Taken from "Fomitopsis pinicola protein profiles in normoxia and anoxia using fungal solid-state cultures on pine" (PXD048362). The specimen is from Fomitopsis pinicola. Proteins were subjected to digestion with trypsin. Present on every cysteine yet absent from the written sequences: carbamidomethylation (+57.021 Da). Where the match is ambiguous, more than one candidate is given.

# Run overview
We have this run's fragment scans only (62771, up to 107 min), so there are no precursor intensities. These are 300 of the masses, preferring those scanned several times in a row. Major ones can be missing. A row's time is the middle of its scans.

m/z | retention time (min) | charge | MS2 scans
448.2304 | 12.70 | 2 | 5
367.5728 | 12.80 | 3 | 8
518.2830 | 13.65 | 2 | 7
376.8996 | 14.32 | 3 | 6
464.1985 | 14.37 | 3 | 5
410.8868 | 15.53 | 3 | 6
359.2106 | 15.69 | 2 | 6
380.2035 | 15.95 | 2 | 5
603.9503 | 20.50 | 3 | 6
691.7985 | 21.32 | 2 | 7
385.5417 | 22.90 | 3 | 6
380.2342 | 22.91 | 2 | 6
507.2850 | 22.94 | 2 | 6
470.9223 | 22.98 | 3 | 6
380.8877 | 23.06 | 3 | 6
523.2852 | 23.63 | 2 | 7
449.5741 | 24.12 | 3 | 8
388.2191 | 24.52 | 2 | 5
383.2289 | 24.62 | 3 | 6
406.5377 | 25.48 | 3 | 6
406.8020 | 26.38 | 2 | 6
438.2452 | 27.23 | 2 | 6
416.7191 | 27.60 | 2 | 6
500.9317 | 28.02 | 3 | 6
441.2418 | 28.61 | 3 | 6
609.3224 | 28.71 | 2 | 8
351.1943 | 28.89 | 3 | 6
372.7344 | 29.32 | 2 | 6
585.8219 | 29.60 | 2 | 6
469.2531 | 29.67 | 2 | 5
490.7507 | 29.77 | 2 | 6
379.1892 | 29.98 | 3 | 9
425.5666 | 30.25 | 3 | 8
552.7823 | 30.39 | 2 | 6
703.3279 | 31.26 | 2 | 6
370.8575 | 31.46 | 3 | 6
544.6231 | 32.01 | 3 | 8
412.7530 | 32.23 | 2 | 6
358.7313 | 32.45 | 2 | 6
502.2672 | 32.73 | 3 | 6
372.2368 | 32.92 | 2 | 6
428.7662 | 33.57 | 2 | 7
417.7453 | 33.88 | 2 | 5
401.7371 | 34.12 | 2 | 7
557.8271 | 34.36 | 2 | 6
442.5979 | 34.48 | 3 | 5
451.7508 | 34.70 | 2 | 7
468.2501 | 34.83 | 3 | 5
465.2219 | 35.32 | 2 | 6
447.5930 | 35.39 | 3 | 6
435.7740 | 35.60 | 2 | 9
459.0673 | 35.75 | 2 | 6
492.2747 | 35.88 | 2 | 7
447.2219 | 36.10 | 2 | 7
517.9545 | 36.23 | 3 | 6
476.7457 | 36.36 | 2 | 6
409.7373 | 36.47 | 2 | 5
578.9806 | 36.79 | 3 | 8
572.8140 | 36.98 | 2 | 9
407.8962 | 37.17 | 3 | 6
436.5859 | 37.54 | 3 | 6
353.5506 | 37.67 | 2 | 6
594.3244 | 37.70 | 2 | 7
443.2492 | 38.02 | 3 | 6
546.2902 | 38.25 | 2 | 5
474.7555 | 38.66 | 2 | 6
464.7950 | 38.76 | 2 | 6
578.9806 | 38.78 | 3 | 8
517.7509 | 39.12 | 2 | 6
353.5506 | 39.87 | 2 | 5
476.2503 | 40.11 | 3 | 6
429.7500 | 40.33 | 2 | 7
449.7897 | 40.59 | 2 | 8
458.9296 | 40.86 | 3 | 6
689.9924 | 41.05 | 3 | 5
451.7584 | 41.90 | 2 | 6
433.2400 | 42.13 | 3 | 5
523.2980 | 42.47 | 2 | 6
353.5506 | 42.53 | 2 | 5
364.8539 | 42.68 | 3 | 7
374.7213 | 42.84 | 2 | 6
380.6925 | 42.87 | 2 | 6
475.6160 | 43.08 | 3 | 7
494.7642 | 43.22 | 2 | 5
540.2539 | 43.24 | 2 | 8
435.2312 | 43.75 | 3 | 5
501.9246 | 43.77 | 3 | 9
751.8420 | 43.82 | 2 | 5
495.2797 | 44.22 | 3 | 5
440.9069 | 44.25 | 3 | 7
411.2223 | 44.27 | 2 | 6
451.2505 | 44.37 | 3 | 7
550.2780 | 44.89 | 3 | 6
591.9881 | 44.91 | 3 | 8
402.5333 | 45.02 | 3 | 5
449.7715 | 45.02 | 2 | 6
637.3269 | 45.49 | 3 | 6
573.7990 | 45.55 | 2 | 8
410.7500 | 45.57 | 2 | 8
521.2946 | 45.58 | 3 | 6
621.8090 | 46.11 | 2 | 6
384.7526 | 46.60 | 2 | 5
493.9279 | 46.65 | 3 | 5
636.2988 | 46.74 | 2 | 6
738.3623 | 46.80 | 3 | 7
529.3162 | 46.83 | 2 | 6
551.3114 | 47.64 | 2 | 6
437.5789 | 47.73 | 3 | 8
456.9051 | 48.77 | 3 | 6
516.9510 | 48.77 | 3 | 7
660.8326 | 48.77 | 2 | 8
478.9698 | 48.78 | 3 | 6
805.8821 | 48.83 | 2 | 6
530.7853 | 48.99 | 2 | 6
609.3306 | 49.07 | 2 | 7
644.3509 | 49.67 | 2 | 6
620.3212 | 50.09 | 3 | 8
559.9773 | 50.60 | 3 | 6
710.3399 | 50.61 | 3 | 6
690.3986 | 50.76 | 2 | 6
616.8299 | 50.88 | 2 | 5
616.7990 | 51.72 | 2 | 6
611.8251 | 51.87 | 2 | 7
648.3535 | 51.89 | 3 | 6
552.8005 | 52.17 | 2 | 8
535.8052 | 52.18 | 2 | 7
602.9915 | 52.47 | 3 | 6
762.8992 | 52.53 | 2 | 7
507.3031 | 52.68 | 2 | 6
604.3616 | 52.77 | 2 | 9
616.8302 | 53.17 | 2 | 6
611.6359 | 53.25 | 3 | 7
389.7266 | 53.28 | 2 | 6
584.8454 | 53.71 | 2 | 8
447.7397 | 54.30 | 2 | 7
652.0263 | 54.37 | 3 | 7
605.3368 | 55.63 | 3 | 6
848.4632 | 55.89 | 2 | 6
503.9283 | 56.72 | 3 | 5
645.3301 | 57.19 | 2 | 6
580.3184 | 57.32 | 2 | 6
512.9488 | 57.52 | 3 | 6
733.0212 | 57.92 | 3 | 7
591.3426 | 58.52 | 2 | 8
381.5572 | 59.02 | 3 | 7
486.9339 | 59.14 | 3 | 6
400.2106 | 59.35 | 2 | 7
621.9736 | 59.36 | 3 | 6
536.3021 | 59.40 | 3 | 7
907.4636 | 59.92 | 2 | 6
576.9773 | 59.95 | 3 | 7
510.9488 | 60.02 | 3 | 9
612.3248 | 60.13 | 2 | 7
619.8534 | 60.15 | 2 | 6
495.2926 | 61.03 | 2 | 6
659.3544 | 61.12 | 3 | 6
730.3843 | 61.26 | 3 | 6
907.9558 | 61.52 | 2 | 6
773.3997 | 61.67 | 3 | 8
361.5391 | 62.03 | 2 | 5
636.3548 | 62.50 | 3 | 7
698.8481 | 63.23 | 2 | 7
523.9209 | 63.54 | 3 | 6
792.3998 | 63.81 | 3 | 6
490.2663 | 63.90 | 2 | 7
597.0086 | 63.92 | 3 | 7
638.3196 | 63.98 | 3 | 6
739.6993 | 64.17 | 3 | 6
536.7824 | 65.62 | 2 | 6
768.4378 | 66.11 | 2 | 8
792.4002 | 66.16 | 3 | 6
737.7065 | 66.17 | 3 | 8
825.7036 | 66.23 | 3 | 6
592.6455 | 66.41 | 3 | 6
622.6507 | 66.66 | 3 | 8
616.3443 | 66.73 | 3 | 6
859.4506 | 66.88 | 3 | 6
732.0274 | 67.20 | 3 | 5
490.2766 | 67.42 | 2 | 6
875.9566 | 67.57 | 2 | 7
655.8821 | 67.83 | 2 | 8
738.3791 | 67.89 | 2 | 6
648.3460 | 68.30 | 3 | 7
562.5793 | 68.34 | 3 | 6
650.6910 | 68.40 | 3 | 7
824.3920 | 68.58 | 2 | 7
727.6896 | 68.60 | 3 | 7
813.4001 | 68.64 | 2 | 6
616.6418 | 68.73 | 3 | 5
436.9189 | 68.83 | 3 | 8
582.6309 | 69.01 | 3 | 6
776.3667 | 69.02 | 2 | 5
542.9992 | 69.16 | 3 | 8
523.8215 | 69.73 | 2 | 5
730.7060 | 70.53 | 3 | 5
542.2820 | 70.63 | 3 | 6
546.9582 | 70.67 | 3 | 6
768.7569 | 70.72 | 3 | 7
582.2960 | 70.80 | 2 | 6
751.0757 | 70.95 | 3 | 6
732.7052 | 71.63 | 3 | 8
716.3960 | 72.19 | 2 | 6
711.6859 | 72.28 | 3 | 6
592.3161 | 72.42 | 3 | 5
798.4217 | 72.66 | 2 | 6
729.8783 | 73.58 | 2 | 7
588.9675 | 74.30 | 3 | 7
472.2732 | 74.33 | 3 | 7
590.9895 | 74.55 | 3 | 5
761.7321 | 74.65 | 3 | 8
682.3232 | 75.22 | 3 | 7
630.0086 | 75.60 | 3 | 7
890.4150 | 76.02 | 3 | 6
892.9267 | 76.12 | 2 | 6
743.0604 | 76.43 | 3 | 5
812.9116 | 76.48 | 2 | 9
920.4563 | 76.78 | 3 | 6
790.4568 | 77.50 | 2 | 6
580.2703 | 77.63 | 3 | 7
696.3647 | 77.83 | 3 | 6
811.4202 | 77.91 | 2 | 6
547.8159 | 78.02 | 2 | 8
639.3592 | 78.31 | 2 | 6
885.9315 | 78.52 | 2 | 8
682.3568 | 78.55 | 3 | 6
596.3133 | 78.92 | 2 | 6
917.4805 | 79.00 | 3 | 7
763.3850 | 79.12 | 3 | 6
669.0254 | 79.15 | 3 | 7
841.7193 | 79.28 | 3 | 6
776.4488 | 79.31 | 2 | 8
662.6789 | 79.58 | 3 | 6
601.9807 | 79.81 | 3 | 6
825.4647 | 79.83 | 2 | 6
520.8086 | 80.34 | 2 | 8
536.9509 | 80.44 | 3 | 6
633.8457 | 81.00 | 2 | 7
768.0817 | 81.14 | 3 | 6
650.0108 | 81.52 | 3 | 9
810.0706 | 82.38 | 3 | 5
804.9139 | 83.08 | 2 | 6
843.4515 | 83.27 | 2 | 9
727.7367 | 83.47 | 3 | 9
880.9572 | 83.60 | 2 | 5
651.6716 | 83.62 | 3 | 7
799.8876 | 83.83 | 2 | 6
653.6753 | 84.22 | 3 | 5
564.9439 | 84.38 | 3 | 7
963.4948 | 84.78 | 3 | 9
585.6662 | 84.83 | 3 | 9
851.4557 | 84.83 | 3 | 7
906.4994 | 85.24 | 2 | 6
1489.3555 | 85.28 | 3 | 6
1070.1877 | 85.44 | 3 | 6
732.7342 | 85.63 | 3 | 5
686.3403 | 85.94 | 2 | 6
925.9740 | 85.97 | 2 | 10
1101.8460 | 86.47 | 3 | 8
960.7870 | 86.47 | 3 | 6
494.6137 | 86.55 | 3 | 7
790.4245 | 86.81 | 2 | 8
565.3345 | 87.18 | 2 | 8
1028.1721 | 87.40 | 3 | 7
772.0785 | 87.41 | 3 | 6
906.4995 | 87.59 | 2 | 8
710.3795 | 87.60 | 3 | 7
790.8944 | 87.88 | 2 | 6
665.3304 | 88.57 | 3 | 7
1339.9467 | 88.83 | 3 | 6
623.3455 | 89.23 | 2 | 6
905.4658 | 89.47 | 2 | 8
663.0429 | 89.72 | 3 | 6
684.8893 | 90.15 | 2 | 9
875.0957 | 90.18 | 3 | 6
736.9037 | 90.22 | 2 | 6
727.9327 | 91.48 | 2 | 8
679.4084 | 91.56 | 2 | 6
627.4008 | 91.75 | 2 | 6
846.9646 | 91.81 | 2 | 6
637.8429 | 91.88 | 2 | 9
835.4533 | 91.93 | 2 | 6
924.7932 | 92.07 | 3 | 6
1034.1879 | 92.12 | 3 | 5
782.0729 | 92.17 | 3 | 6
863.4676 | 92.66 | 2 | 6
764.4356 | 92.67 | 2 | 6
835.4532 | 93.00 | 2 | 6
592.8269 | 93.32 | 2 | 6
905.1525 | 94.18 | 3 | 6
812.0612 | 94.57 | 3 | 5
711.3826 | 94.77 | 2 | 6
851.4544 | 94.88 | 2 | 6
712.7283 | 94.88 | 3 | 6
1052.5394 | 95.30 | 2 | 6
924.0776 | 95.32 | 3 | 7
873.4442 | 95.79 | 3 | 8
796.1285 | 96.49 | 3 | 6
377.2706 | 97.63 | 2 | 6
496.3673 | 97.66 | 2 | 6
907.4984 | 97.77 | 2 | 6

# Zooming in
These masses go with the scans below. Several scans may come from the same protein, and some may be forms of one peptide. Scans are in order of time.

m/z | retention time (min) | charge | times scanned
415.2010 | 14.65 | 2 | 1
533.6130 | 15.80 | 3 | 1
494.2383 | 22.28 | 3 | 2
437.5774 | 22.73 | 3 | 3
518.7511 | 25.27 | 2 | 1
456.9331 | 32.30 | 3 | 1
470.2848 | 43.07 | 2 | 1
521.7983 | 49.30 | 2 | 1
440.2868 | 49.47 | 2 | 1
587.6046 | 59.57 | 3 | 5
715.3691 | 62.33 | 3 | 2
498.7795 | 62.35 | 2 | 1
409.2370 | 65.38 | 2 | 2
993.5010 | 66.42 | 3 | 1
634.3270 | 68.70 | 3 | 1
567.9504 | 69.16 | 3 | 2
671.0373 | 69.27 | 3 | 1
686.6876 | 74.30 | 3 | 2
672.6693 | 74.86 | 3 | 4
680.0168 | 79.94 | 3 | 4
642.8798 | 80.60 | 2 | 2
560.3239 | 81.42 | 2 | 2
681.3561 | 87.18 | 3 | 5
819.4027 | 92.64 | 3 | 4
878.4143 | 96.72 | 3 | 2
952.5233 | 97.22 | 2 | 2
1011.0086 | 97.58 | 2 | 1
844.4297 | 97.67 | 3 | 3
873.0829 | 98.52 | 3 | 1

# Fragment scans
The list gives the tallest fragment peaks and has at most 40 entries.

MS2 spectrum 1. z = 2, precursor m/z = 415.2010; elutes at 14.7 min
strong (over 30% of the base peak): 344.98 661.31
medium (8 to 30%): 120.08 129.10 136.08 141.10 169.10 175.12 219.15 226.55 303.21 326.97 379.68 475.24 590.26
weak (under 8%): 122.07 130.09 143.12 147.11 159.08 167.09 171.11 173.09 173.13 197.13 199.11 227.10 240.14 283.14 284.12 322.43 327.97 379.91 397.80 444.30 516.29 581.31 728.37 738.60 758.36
Assignment: APEGNWR
Assignment confidence: 90%
What each peak is: 141.10 -> a2 | 169.10 -> b2 | 175.12 -> y1 | 379.68 -> y6(2+) | 475.24 -> y3 | 661.31 -> y5 | 758.36 -> y6

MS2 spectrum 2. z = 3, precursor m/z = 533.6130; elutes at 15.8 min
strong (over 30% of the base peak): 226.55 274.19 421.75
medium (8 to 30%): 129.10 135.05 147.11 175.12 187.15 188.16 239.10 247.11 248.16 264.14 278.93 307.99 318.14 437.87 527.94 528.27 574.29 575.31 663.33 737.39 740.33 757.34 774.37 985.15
Assignment: RLQEDDSRPVEVR
Assignment confidence: 90%
What each peak is: 175.12 -> y1 | 274.19 -> y2 | 421.75 -> y7(2+) | 527.94 -> p-17(3+) | 528.27 -> p-17(3+) iso1 | 663.33 -> b11(2+) | 740.33 -> b6-17 | 757.34 -> b6

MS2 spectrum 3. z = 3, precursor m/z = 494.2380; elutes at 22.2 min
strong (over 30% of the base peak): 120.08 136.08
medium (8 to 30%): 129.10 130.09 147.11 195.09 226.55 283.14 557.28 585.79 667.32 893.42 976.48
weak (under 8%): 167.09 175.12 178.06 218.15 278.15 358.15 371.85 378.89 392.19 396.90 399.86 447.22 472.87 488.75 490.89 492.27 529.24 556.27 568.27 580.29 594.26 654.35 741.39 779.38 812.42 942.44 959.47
Assignment: FYGHAERLDNMK
Assignment confidence: 99%
What each peak is: 120.08 -> imm(F) | 129.10 -> y1-18 | 130.09 -> y1-17 | 136.08 -> imm(Y) | 147.11 -> y1 | 167.09 -> internal-GH-28 | 195.09 -> internal-GH | 278.15 -> y2 | 283.14 -> a2 | 358.15 -> internal-YGH | 371.85 -> y9(3+) | 392.19 -> y3 | 488.75 -> y8(2+) | 557.28 -> y9(2+) | 585.79 -> y10(2+) | 667.32 -> y11(2+) | 959.47 -> y8-17 | 976.48 -> y8

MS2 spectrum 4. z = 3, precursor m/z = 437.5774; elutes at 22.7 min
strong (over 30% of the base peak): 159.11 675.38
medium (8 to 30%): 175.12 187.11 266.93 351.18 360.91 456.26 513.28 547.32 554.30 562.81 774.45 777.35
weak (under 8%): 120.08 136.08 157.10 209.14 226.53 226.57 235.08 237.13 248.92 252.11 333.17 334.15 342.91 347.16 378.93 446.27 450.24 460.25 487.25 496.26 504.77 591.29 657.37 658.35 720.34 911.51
Assignment: SVVNHVQTSLAR
Assignment confidence: 99%
What each peak is: 159.11 -> a2 | 175.12 -> y1 | 187.11 -> b2 | 209.14 -> internal-HV-28 | 237.13 -> internal-HV | 252.11 -> internal-NH | 351.18 -> internal-VNH | 446.27 -> y4 | 450.24 -> internal-VVNH | 456.26 -> y8(2+) | 504.77 -> y9-17(2+) | 513.28 -> y9(2+) | 547.32 -> y5 | 554.30 -> y10-17(2+) | 562.81 -> y10(2+) | 657.37 -> y6-18 | 658.35 -> y6-17 | 675.38 -> y6 | 774.45 -> y7 | 911.51 -> y8

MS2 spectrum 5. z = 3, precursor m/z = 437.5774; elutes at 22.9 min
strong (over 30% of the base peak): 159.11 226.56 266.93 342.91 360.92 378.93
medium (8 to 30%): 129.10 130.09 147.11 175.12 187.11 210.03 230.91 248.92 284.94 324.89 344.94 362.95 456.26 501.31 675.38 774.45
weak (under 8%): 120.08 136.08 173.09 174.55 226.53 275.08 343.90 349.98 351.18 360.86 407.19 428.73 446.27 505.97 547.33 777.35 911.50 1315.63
The same precursor as scan 4 and at about the same time. The peaks in common include that scan's b2, y1, y4, y5, y6, y7, y8 and y8(2+).
Assignment: SVVNHVQTSLAR
Assignment confidence: 99%
What each peak is: 159.11 -> a2 | 175.12 -> y1 | 187.11 -> b2 | 351.18 -> internal-VNH | 446.27 -> y4 | 456.26 -> y8(2+) | 547.33 -> y5 | 675.38 -> y6 | 774.45 -> y7 | 911.50 -> y8

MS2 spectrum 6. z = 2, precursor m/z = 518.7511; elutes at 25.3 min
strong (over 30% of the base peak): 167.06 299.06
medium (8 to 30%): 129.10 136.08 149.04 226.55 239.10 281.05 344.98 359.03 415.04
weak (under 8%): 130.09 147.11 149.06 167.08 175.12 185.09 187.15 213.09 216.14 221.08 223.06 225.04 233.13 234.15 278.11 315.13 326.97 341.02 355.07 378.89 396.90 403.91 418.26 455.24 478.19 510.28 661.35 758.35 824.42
Assignment: DPYNEAISK
Assignment confidence: 90%
What each peak is: 129.10 -> y1-18 | 130.09 -> y1-17 | 136.08 -> imm(Y) | 147.11 -> y1 | 185.09 -> a2 | 213.09 -> b2 | 216.14 -> y2-18 | 234.15 -> y2 | 418.26 -> y4 | 661.35 -> y6 | 824.42 -> y7

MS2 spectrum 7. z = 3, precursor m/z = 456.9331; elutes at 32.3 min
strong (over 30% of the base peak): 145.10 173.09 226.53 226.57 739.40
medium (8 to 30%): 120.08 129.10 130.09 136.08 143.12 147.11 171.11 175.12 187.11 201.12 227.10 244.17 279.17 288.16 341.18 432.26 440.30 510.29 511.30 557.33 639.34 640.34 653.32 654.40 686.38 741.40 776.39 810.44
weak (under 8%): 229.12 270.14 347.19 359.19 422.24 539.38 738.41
Assignment: RVIAVDASPIAEK
Assignment confidence: 99%
What each peak is: 120.08 -> b2-17(2+) | 129.10 -> y1-18 | 130.09 -> y1-17 | 147.11 -> y1 | 279.17 -> y5(2+) | 347.19 -> y3 | 440.30 -> b4 | 539.38 -> b5 | 557.33 -> y5 | 654.40 -> b6

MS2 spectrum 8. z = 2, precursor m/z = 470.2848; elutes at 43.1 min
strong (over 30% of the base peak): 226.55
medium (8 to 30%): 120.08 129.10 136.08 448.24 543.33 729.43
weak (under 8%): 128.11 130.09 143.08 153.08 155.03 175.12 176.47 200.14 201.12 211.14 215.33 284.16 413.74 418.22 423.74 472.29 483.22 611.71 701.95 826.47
Assignment: LPSVAPLSR
Assignment confidence: 99%
What each peak is: 175.12 -> y1 | 211.14 -> b2 | 284.16 -> internal-PSV | 413.74 -> y8(2+) | 472.29 -> y4 | 543.33 -> y5 | 729.43 -> y7

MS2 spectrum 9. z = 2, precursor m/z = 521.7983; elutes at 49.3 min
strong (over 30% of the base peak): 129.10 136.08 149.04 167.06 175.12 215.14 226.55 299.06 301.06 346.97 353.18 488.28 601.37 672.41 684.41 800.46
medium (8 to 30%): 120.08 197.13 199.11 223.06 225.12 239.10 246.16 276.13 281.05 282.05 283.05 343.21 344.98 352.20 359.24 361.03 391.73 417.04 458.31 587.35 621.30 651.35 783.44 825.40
Assignment: ELQAIELAR
Assignment confidence: 99%
What each peak is: 175.12 -> y1 | 215.14 -> a2 | 225.12 -> b2-18 | 246.16 -> y2 | 353.18 -> b3-18 | 359.24 -> y3 | 391.73 -> y7-18(2+) | 488.28 -> y4 | 601.37 -> y5 | 672.41 -> y6 | 783.44 -> y7-17 | 800.46 -> y7
Probably mixed in: LTHVAEINPEVLAR, 3+, precursor 521.29. Ions: 352.20 -> b3 | 458.31 -> y4 | 651.35 -> b6 | 684.41 -> y6

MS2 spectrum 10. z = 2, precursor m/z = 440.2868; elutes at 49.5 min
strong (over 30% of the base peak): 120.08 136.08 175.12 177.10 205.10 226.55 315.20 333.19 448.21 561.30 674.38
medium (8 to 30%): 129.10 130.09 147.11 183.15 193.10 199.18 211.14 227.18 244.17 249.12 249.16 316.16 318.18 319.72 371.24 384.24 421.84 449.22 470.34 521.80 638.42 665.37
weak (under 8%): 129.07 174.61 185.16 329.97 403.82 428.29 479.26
Assignment: GALPILPAK
Assignment confidence: 85%
Lower-ranked matches: other, 15%
What each peak is: 129.07 -> b2 | 129.10 -> y1-18 | 130.09 -> y1-17 | 147.11 -> y1 | 315.20 -> y3 | 319.72 -> y6(2+) | 428.29 -> y4 | 638.42 -> y6
Probably mixed in: GFLLDSAR, 2+, precursor 439.74. Ions: 175.12 -> y1 | 205.10 -> b2 | 318.18 -> b3 | 333.19 -> y3 | 561.30 -> y5 | 674.38 -> y6

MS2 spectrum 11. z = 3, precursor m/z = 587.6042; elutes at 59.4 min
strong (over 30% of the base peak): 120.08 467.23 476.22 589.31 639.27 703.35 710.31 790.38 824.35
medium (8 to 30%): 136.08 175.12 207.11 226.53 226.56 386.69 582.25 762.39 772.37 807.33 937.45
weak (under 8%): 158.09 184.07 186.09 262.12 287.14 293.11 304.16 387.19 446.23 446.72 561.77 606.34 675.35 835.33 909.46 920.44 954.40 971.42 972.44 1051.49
Assignment: RGFDLNSFNAGDYER
Assignment confidence: 99%
What each peak is: 120.08 -> imm(F) | 136.08 -> imm(Y) | 158.09 -> y1-17 | 175.12 -> y1 | 186.09 -> internal-NA | 262.12 -> internal-FN | 287.14 -> y2-17 | 293.11 -> internal-YE | 304.16 -> y2 | 386.69 -> b7-18(2+) | 467.23 -> y3 | 476.22 -> b4 | 561.77 -> b10(2+) | 582.25 -> y4 | 589.31 -> b5 | 639.27 -> y5 | 675.35 -> a6 | 703.35 -> b6 | 710.31 -> y6 | 762.39 -> a7 | 772.37 -> b7-18 | 790.38 -> b7 | 807.33 -> y7-17 | 824.35 -> y7 | 909.46 -> a8 | 937.45 -> b8 | 954.40 -> y8-17 | 971.42 -> y8 | 1051.49 -> b9

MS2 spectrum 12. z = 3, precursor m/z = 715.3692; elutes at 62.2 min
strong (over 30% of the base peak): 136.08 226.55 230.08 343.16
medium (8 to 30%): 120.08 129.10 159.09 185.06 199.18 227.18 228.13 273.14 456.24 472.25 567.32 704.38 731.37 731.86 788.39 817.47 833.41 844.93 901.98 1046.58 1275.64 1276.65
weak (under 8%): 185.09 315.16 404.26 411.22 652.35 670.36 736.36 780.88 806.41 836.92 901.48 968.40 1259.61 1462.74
Assignment: DNLILNWNDTQLHYTRK
Assignment confidence: 99%
What each peak is: 129.10 -> y1-18 | 136.08 -> imm(Y) | 159.09 -> imm(W) | 199.18 -> internal-LI-28 | 227.18 -> internal-LI | 228.13 -> internal-NL | 230.08 -> b2 | 315.16 -> a3 | 343.16 -> b3 | 404.26 -> y3 | 456.24 -> b4 | 567.32 -> y4 | 704.38 -> y5 | 731.37 -> y11(2+) | 731.86 -> y11(2+) iso1 | 780.88 -> b13-17(2+) | 788.39 -> y12(2+) | 817.47 -> y6 | 844.93 -> y13(2+) | 901.48 -> y14(2+) | 901.98 -> y14(2+) iso1 | 1046.58 -> y8 | 1275.64 -> y10 | 1276.65 -> y10 iso1

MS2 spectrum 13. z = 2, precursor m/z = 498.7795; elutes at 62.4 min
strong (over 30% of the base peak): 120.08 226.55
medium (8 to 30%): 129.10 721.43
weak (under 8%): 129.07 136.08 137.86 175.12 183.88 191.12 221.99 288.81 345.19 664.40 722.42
Assignment: GAFGSVFLAK
Assignment confidence: 90%
What each peak is: 120.08 -> imm(F) | 129.07 -> b2 | 129.10 -> y1-18 | 664.40 -> y6 | 721.43 -> y7

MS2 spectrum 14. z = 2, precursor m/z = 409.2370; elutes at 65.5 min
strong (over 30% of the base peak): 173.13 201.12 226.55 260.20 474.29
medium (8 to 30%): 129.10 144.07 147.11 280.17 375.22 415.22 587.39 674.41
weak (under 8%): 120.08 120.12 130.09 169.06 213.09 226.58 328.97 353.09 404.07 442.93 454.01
Assignment: [+42.0106]-TSIVDLK
Assignment confidence: 99%
What each peak is: 129.10 -> y1-18 | 130.09 -> y1-17 | 144.07 -> b1 | 147.11 -> y1 | 213.09 -> b2-18 | 260.20 -> y2 | 375.22 -> y3 | 415.22 -> internal-SIVD | 474.29 -> y4 | 674.41 -> y6

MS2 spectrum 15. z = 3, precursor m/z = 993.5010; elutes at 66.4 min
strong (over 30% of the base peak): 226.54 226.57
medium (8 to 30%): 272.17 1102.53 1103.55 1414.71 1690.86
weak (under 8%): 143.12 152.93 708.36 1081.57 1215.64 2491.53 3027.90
Assignment: AVESSNSAAAITSVLYPNDHTTFGKELR
Assignment confidence: 60%
Lower-ranked matches: other, 40%
What each peak is: 143.12 -> a2 | 1081.57 -> y19(2+) | 1102.53 -> b12 | 1414.71 -> y12 | 1690.86 -> y14

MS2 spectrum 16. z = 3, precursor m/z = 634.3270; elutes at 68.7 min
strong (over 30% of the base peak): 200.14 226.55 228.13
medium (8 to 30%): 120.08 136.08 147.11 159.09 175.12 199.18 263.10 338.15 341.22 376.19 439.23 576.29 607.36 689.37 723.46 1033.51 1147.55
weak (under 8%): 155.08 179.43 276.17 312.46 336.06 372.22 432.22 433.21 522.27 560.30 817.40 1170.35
Assignment: NLILNWNDTQLHYTR
Assignment confidence: 99%
What each peak is: 136.08 -> imm(Y) | 159.09 -> imm(W) | 175.12 -> y1 | 200.14 -> a2 | 228.13 -> b2 | 276.17 -> y2 | 341.22 -> b3 | 439.23 -> y3 | 576.29 -> y4 | 689.37 -> y5 | 1033.51 -> y8 | 1147.55 -> y9

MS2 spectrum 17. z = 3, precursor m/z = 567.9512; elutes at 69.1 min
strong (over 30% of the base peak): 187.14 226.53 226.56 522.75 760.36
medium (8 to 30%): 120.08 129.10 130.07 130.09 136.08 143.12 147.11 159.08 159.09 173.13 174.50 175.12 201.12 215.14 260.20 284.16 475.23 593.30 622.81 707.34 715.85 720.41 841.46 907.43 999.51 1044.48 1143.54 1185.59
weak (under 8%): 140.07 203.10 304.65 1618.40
Assignment: TGIWTVHFGIDNEGR
Assignment confidence: 99%
What each peak is: 120.08 -> imm(F) | 159.08 -> b2 | 159.09 -> imm(W) | 175.12 -> y1 | 475.23 -> y4 | 522.75 -> y9(2+) | 622.81 -> y11(2+) | 707.34 -> y12-17(2+) | 715.85 -> y12(2+) | 760.36 -> y7 | 907.43 -> y8 | 999.51 -> b9 | 1044.48 -> y9 | 1143.54 -> y10

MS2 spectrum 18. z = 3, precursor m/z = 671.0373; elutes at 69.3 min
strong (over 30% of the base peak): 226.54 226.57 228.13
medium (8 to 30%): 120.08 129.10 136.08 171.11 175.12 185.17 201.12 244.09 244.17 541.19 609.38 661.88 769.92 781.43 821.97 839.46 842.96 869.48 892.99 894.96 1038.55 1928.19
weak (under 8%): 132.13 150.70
Assignment: LNVFSELGIKEGDAHIIR
Assignment confidence: 90%
What each peak is: 120.08 -> imm(F) | 175.12 -> y1 | 228.13 -> b2 | 244.09 -> internal-GDA | 609.38 -> y5 | 781.43 -> y7 | 842.96 -> y15(2+)

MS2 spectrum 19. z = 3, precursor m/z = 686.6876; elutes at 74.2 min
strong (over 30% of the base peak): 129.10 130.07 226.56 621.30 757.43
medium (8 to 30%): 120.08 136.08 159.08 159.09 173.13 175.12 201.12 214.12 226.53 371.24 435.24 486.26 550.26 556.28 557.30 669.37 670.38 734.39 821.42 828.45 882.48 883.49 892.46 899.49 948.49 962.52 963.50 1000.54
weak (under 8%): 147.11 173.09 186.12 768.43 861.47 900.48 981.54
Assignment: LKQQYFWTAASLADIM[+15.9949]R
Assignment confidence: 99%
What each peak is: 120.08 -> imm(F) | 136.08 -> imm(Y) | 159.09 -> imm(W) | 175.12 -> y1 | 371.24 -> y3-64 | 435.24 -> y3 | 550.26 -> y4 | 557.30 -> y5-64 | 621.30 -> y5 | 734.39 -> y6 | 757.43 -> y7-64 | 821.42 -> y7 | 828.45 -> y8-64 | 892.46 -> y8 | 963.50 -> y9
Probably mixed in: RGNEVIVNVITGSVELSAAK, 3+, precursor 686.05. Ions: 147.11 -> y1 | 669.37 -> b6 | 768.43 -> b7 | 861.47 -> y9 | 882.48 -> b8 | 962.52 -> y10 | 981.54 -> b9

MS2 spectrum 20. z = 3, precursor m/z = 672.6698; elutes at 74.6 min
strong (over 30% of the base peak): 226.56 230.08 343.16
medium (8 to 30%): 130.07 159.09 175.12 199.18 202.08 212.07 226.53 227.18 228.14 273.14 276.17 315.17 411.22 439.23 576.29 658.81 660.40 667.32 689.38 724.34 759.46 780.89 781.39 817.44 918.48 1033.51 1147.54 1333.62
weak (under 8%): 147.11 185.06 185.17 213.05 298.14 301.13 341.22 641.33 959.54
Relative to scan 16, the neutral mass is about 115.03 Da heavier. The peaks in common include scan 16's y1, y2, y3, y4, y5, y8 and y9. Shifted by that mass: scan 16's b2 to 343.16 (b3 here).
Assignment: DNLILNWNDTQLHYTR
Assignment confidence: 99%
What each peak is: 159.09 -> imm(W) | 175.12 -> y1 | 199.18 -> internal-LI-28 | 202.08 -> a2 | 212.07 -> b2-18 | 213.05 -> b2-17 | 227.18 -> internal-LI | 228.14 -> internal-NL | 230.08 -> b2 | 273.14 -> internal-NW-28 | 276.17 -> y2 | 301.13 -> internal-NW | 315.17 -> a3 | 341.22 -> internal-NLI | 343.16 -> b3 | 439.23 -> y3 | 576.29 -> y4 | 658.81 -> y10-17(2+) | 667.32 -> y10(2+) | 689.38 -> y5 | 724.34 -> y11(2+) | 780.89 -> y12(2+) | 781.39 -> y12(2+) iso1 | 817.44 -> y6 | 918.48 -> y7 | 1033.51 -> y8 | 1147.54 -> y9 | 1333.62 -> y10

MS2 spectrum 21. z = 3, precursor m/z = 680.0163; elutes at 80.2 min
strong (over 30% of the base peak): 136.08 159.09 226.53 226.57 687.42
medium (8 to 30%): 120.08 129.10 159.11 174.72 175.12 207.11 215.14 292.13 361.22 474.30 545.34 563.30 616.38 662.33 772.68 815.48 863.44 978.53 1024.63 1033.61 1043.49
Assignment: QAYNLDNLGAYQAAALSVR
Assignment confidence: 90%
What each peak is: 136.08 -> imm(Y) | 175.12 -> y1 | 361.22 -> y3 | 474.30 -> y4 | 545.34 -> y5 | 616.38 -> y6 | 687.42 -> y7 | 815.48 -> y8 | 978.53 -> y9 | 1043.49 -> b10-17

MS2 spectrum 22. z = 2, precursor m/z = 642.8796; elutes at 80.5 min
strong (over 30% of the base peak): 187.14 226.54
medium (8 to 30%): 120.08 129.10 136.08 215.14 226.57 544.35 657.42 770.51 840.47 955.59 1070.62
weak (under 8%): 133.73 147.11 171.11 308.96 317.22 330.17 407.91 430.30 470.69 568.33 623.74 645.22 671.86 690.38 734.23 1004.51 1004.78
Assignment: TLDNALLNLGLK
Assignment confidence: 99%
What each peak is: 129.10 -> y1-18 | 147.11 -> y1 | 171.11 -> internal-LG | 187.14 -> a2 | 215.14 -> b2 | 317.22 -> y3 | 330.17 -> b3 | 430.30 -> y4 | 544.35 -> y5 | 657.42 -> y6 | 770.51 -> y7 | 955.59 -> y9 | 1070.62 -> y10

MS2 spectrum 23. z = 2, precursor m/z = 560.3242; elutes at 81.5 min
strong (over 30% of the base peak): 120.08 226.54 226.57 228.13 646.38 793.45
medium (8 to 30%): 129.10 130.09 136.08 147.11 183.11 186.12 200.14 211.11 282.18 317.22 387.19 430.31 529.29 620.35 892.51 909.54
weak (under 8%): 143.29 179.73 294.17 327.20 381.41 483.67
Assignment: LNVFSELGIK
Assignment confidence: 99%
What each peak is: 120.08 -> imm(F) | 129.10 -> y1-18 | 130.09 -> y1-17 | 147.11 -> y1 | 200.14 -> a2 | 211.11 -> b2-17 | 228.13 -> b2 | 317.22 -> y3 | 327.20 -> b3 | 387.19 -> internal-SELG | 430.31 -> y4 | 646.38 -> y6 | 793.45 -> y7 | 892.51 -> y8

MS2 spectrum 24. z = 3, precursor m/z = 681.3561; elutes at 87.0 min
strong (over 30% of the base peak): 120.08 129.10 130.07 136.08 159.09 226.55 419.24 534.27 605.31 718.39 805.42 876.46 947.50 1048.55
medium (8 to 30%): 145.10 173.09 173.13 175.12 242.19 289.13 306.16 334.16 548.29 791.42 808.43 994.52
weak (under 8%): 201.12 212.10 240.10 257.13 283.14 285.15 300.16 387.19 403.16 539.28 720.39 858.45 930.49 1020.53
Compared with scan 19, the neutral mass is about 15.99 Da lighter. Recurring here: that scan's y1. Moved by the same mass: scan 19's y3 to 419.24, y4 to 534.27, y5 to 605.31, y6 to 718.39, y7 to 805.42.
Assignment: LKQQYFWTAASLADIMR
Assignment confidence: 99%
What each peak is: 120.08 -> imm(F) | 136.08 -> imm(Y) | 145.10 -> internal-TA-28 | 159.09 -> imm(W) | 173.09 -> internal-TA | 173.13 -> internal-SL-28 | 175.12 -> y1 | 201.12 -> internal-SL | 242.19 -> b2 | 257.13 -> internal-QQ | 289.13 -> y2-17 | 300.16 -> internal-LAD | 306.16 -> y2 | 334.16 -> internal-FW | 387.19 -> internal-SLAD | 419.24 -> y3 | 534.27 -> y4 | 539.28 -> b8-18(2+) | 548.29 -> b8(2+) | 605.31 -> y5 | 718.39 -> y6 | 805.42 -> y7 | 808.43 -> b6 | 858.45 -> y8-18 | 876.46 -> y8 | 947.50 -> y9 | 994.52 -> b7 | 1048.55 -> y10

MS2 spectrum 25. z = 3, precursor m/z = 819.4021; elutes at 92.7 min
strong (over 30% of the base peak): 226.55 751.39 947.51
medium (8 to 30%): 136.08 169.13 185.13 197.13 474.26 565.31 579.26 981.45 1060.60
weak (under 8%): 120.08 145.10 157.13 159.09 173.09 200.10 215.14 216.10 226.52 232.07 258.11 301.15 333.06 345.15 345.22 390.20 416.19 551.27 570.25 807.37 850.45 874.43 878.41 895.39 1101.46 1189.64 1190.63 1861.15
Assignment: LAACYLDSSASQELPVWGYGLR
Assignment confidence: 99%
What each peak is: 136.08 -> imm(Y) | 157.13 -> a2 | 159.09 -> imm(W) | 169.13 -> internal-PV-28 | 185.13 -> b2 | 197.13 -> internal-PV | 216.10 -> internal-SQ | 232.07 -> internal-AC | 258.11 -> internal-QE | 345.22 -> y3 | 416.19 -> b4 | 474.26 -> y8(2+) | 551.27 -> a5 | 565.31 -> y5 | 579.26 -> b5 | 751.39 -> y6 | 807.37 -> b7 | 850.45 -> y7 | 874.43 -> y16-17(2+) | 947.51 -> y8 | 981.45 -> b9 | 1060.60 -> y9 | 1189.64 -> y10

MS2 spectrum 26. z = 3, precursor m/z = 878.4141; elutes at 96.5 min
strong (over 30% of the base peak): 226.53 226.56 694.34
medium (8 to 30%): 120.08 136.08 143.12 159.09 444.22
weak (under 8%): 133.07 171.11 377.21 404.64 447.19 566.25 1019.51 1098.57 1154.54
Assignment: AVWSGGQEVLAM[+15.9949]AYDTMIPGYETK
Assignment confidence: 80%
Lower-ranked matches: AVWSGGQEVLAMAYDTM[+15.9949]IPGYETK, 10%
The fragments leave the site open.
What each peak is, taking the likeliest candidate: 136.08 -> imm(Y) | 143.12 -> a2 | 159.09 -> imm(W) | 171.11 -> b2 | 377.21 -> y3 | 444.22 -> b4 | 447.19 -> internal-PGYE | 694.34 -> y6 | 1098.57 -> b11 | 1154.54 -> y10

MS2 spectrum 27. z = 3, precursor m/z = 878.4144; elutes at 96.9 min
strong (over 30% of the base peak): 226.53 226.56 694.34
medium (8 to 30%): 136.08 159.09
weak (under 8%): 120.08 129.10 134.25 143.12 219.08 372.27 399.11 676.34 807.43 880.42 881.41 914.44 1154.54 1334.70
Assignment: AVWSGGQEVLAM[+15.9949]AYDTMIPGYETK
Assignment confidence: 55%
Lower-ranked matches: other, 45%
What each peak is: 129.10 -> y1-18 | 136.08 -> imm(Y) | 143.12 -> a2 | 159.09 -> imm(W) | 219.08 -> internal-AM[+15.9949] | 676.34 -> y6-18 | 694.34 -> y6 | 807.43 -> y7 | 914.44 -> b9 | 1154.54 -> y10

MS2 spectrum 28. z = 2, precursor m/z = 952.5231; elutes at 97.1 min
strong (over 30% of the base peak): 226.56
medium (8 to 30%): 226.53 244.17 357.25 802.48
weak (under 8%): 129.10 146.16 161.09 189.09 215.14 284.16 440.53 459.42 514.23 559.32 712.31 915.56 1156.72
Assignment: STITDTELQIGQFILPK
Assignment confidence: 65%
Lower-ranked matches: STITDTELQIGQFLLPK, 25%
I/L variants: identical fragment masses.
What each peak is, taking the likeliest candidate: 129.10 -> y1-18 | 161.09 -> a2 | 189.09 -> b2 | 244.17 -> y2 | 284.16 -> b3-18 | 357.25 -> y3 | 802.48 -> y7 | 915.56 -> y8 | 1156.72 -> y10

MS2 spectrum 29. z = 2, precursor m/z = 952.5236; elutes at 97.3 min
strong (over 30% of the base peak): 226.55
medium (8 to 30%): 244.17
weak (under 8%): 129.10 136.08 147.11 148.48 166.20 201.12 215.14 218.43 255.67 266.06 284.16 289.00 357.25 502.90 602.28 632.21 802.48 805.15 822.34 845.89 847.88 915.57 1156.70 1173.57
Assignment: STITDTELQIGQFILPK
Assignment confidence: 65%
Lower-ranked matches: STITDTELQIGQFLLPK, 25%
I/L variants: identical fragment masses.
What each peak is, taking the likeliest candidate: 129.10 -> y1-18 | 147.11 -> y1 | 244.17 -> y2 | 284.16 -> b3-18 | 357.25 -> y3 | 802.48 -> y7 | 915.57 -> y8 | 1156.70 -> y10

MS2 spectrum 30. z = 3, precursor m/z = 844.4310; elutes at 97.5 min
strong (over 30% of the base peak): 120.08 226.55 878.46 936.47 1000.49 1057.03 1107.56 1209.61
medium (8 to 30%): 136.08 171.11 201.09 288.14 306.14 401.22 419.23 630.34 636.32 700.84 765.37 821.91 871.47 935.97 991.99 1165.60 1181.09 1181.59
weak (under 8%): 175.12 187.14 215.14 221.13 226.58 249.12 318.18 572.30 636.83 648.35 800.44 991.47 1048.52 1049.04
Assignment: IGFTLEDLLEEERDAGLGNGGLGR
Assignment confidence: 99%
What each peak is: 120.08 -> imm(F) | 171.11 -> b2 | 175.12 -> y1 | 187.14 -> internal-TL-28 | 215.14 -> internal-TL | 221.13 -> internal-FT-28 | 249.12 -> internal-FT | 288.14 -> internal-GFT-18 | 306.14 -> internal-GFT | 318.18 -> b3 | 401.22 -> b4-18 | 419.23 -> b4 | 630.34 -> y7 | 636.32 -> y13(2+) | 700.84 -> y14(2+) | 765.37 -> y15(2+) | 800.44 -> y9 | 821.91 -> y16(2+) | 871.47 -> y10 | 878.46 -> y17(2+) | 935.97 -> y18(2+) | 936.47 -> y18(2+) iso1 | 991.47 -> y19-18(2+) | 991.99 -> y19-17(2+) | 1000.49 -> y19(2+) | 1048.52 -> y20-17(2+) | 1057.03 -> y20(2+) | 1107.56 -> y21(2+) | 1181.09 -> y22(2+) | 1181.59 -> y22(2+) iso1 | 1209.61 -> y23(2+)

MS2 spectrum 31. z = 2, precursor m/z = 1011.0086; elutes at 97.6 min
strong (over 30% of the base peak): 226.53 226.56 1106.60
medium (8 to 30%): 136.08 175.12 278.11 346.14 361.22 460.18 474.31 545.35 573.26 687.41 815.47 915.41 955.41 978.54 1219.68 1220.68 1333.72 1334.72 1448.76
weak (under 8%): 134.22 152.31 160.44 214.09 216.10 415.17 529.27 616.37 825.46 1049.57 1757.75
Compared with scan 21, this peptide measures about 17.02 Da lighter. Recurring here: that scan's y1, y3, y4, y5, y6, y7, y8 and y9.
Assignment: [-17.0265]-QAYNLDNLGAYQAAALSVR
Assignment confidence: 99%
What each peak is: 136.08 -> imm(Y) | 175.12 -> y1 | 278.11 -> internal-YN | 346.14 -> b3 | 361.22 -> y3 | 460.18 -> b4 | 474.31 -> y4 | 545.35 -> y5 | 573.26 -> b5 | 616.37 -> y6 | 687.41 -> y7 | 815.47 -> y8 | 915.41 -> b8 | 955.41 -> b9-17 | 978.54 -> y9 | 1049.57 -> y10 | 1106.60 -> y11 | 1219.68 -> y12 | 1220.68 -> y12 iso1 | 1333.72 -> y13 | 1334.72 -> y13 iso1 | 1448.76 -> y14

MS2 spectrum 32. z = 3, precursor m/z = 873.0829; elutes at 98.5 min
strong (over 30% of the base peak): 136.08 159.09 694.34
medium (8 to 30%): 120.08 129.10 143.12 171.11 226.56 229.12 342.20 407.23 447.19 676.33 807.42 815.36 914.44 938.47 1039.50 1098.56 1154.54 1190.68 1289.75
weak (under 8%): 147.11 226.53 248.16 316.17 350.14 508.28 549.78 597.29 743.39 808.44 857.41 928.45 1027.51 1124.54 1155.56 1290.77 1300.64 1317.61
Assignment: AVWSGGQEVLAMAYDTMIPGYETK
Assignment confidence: 99%
What each peak is: 129.10 -> y1-18 | 136.08 -> imm(Y) | 143.12 -> a2 | 147.11 -> y1 | 159.09 -> imm(W) | 171.11 -> b2 | 229.12 -> internal-EV | 248.16 -> y2 | 316.17 -> internal-LAM | 342.20 -> internal-EVL | 350.14 -> internal-AYD | 447.19 -> internal-PGYE | 597.29 -> y5 | 676.33 -> y6-18 | 694.34 -> y6 | 807.42 -> y7 | 815.36 -> b8 | 914.44 -> b9 | 938.47 -> y8 | 1027.51 -> b10 | 1039.50 -> y9 | 1098.56 -> b11 | 1154.54 -> y10 | 1300.64 -> b13 | 1317.61 -> y11

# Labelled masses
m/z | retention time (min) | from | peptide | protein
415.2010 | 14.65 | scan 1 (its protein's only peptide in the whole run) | APEGNWR | Mitochondrial K+-H+ exchange-related-domain-containing protein (A0A165L6H2) (rests on one peptide)
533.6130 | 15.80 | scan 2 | RLQEDDSRPVEVR | non-specific serine/threonine protein kinase (S8EK84)
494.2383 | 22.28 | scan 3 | FYGHAERLDNMK | Alpha-1,4 glucan phosphorylase (S8FLU7)
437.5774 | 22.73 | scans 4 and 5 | SVVNHVQTSLAR | Alpha-1,4 glucan phosphorylase (S8FLU7)
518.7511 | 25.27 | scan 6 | DPYNEAISK | Alpha-1,4 glucan phosphorylase (S8FLU7)
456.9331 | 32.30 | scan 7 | RVIAVDASPIAEK | type I protein arginine methyltransferase (S8FFP8)
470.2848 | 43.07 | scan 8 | LPSVAPLSR | non-specific serine/threonine protein kinase (S8EK84)
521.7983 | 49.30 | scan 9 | ELQAIELAR | Calcofluor white hypersensitive protein (S8E2U4)
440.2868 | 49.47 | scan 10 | GALPILPAK | Carbonic anhydrase (S8EEG7)
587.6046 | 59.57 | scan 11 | RGFDLNSFNAGDYER | Alpha-1,4 glucan phosphorylase (S8FLU7)
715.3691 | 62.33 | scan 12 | DNLILNWNDTQLHYTRK | Alpha-1,4 glucan phosphorylase (S8FLU7)
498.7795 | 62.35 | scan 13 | GAFGSVFLAK | non-specific serine/threonine protein kinase (S8EK84)
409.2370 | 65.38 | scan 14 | [+42.0106]-TSIVDLK | Alpha-1,4 glucan phosphorylase (S8FLU7)
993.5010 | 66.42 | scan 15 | AVESSNSAAAITSVLYPNDHTTFGKELR (uncertain) | Alpha-1,4 glucan phosphorylase (S8FLU7), if the peptide is right
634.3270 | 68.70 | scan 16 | NLILNWNDTQLHYTR | Alpha-1,4 glucan phosphorylase (S8FLU7)
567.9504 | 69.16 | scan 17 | TGIWTVHFGIDNEGR | Calcofluor white hypersensitive protein (S8E2U4)
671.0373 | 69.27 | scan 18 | LNVFSELGIKEGDAHIIR | Carbonic anhydrase (S8EEG7)
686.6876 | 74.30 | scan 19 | LKQQYFWTAASLADIM[+15.9949]R | Alpha-1,4 glucan phosphorylase (S8FLU7)
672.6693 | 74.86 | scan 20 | DNLILNWNDTQLHYTR | Alpha-1,4 glucan phosphorylase (S8FLU7)
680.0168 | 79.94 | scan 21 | QAYNLDNLGAYQAAALSVR | Alpha-1,4 glucan phosphorylase (S8FLU7)
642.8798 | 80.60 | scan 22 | TLDNALLNLGLK | Alpha-1,4 glucan phosphorylase (S8FLU7)
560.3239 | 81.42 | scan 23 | LNVFSELGIK | Carbonic anhydrase (S8EEG7)
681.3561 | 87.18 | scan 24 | LKQQYFWTAASLADIMR | Alpha-1,4 glucan phosphorylase (S8FLU7)
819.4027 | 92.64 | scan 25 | LAACYLDSSASQELPVWGYGLR | Alpha-1,4 glucan phosphorylase (S8FLU7)
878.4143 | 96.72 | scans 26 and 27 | AVWSGGQEVLAM[+15.9949]AYDTMIPGYETK (site uncertain) | Alpha-1,4 glucan phosphorylase (S8FLU7)
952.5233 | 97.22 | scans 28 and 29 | STITDTELQIGQFILPK (I or L uncertain) | Calcofluor white hypersensitive protein (S8E2U4)
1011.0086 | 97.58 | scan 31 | [-17.0265]-QAYNLDNLGAYQAAALSVR | Alpha-1,4 glucan phosphorylase (S8FLU7)
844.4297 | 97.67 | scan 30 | IGFTLEDLLEEERDAGLGNGGLGR | Alpha-1,4 glucan phosphorylase (S8FLU7)
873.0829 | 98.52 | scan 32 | AVWSGGQEVLAMAYDTMIPGYETK | Alpha-1,4 glucan phosphorylase (S8FLU7)

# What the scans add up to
- Scans 2, 8 and 13: 3 peptides of non-specific serine/threonine protein kinase (FOMPIDRAFT_1046722, S8EK84, Fomitopsis schrenkii). These scans cover residues 567-579, 1107-1115 and 1133-1142 of its 1917 residues.
- Scans 3, 4, 5, 6, 11, 12, 14, 16, 19, 20, 21, 22, 24, 25, 26, 30, 31 and 32: 14 peptides of Alpha-1,4 glucan phosphorylase (FOMPIDRAFT_1124792, S8FLU7, Fomitopsis schrenkii). These scans cover residues 2-8, 63-110, 127-193, 236-271, 285-299 and 328-344 of its 870 residues. Scans 15 and 27 may belong here too.
- Scans 9, 17, 28 and 29: 3 peptides of Calcofluor white hypersensitive protein (FOMPIDRAFT_1128153, S8E2U4, Fomitopsis schrenkii). These scans cover residues 722-736, 851-859 and 927-943 of its 1004 residues.
- Scans 10, 18 and 23: 3 peptides of Carbonic anhydrase (FOMPIDRAFT_1029646, S8EEG7, Fomitopsis schrenkii). These scans cover residues 20-28 and 40-57 of its 167 residues.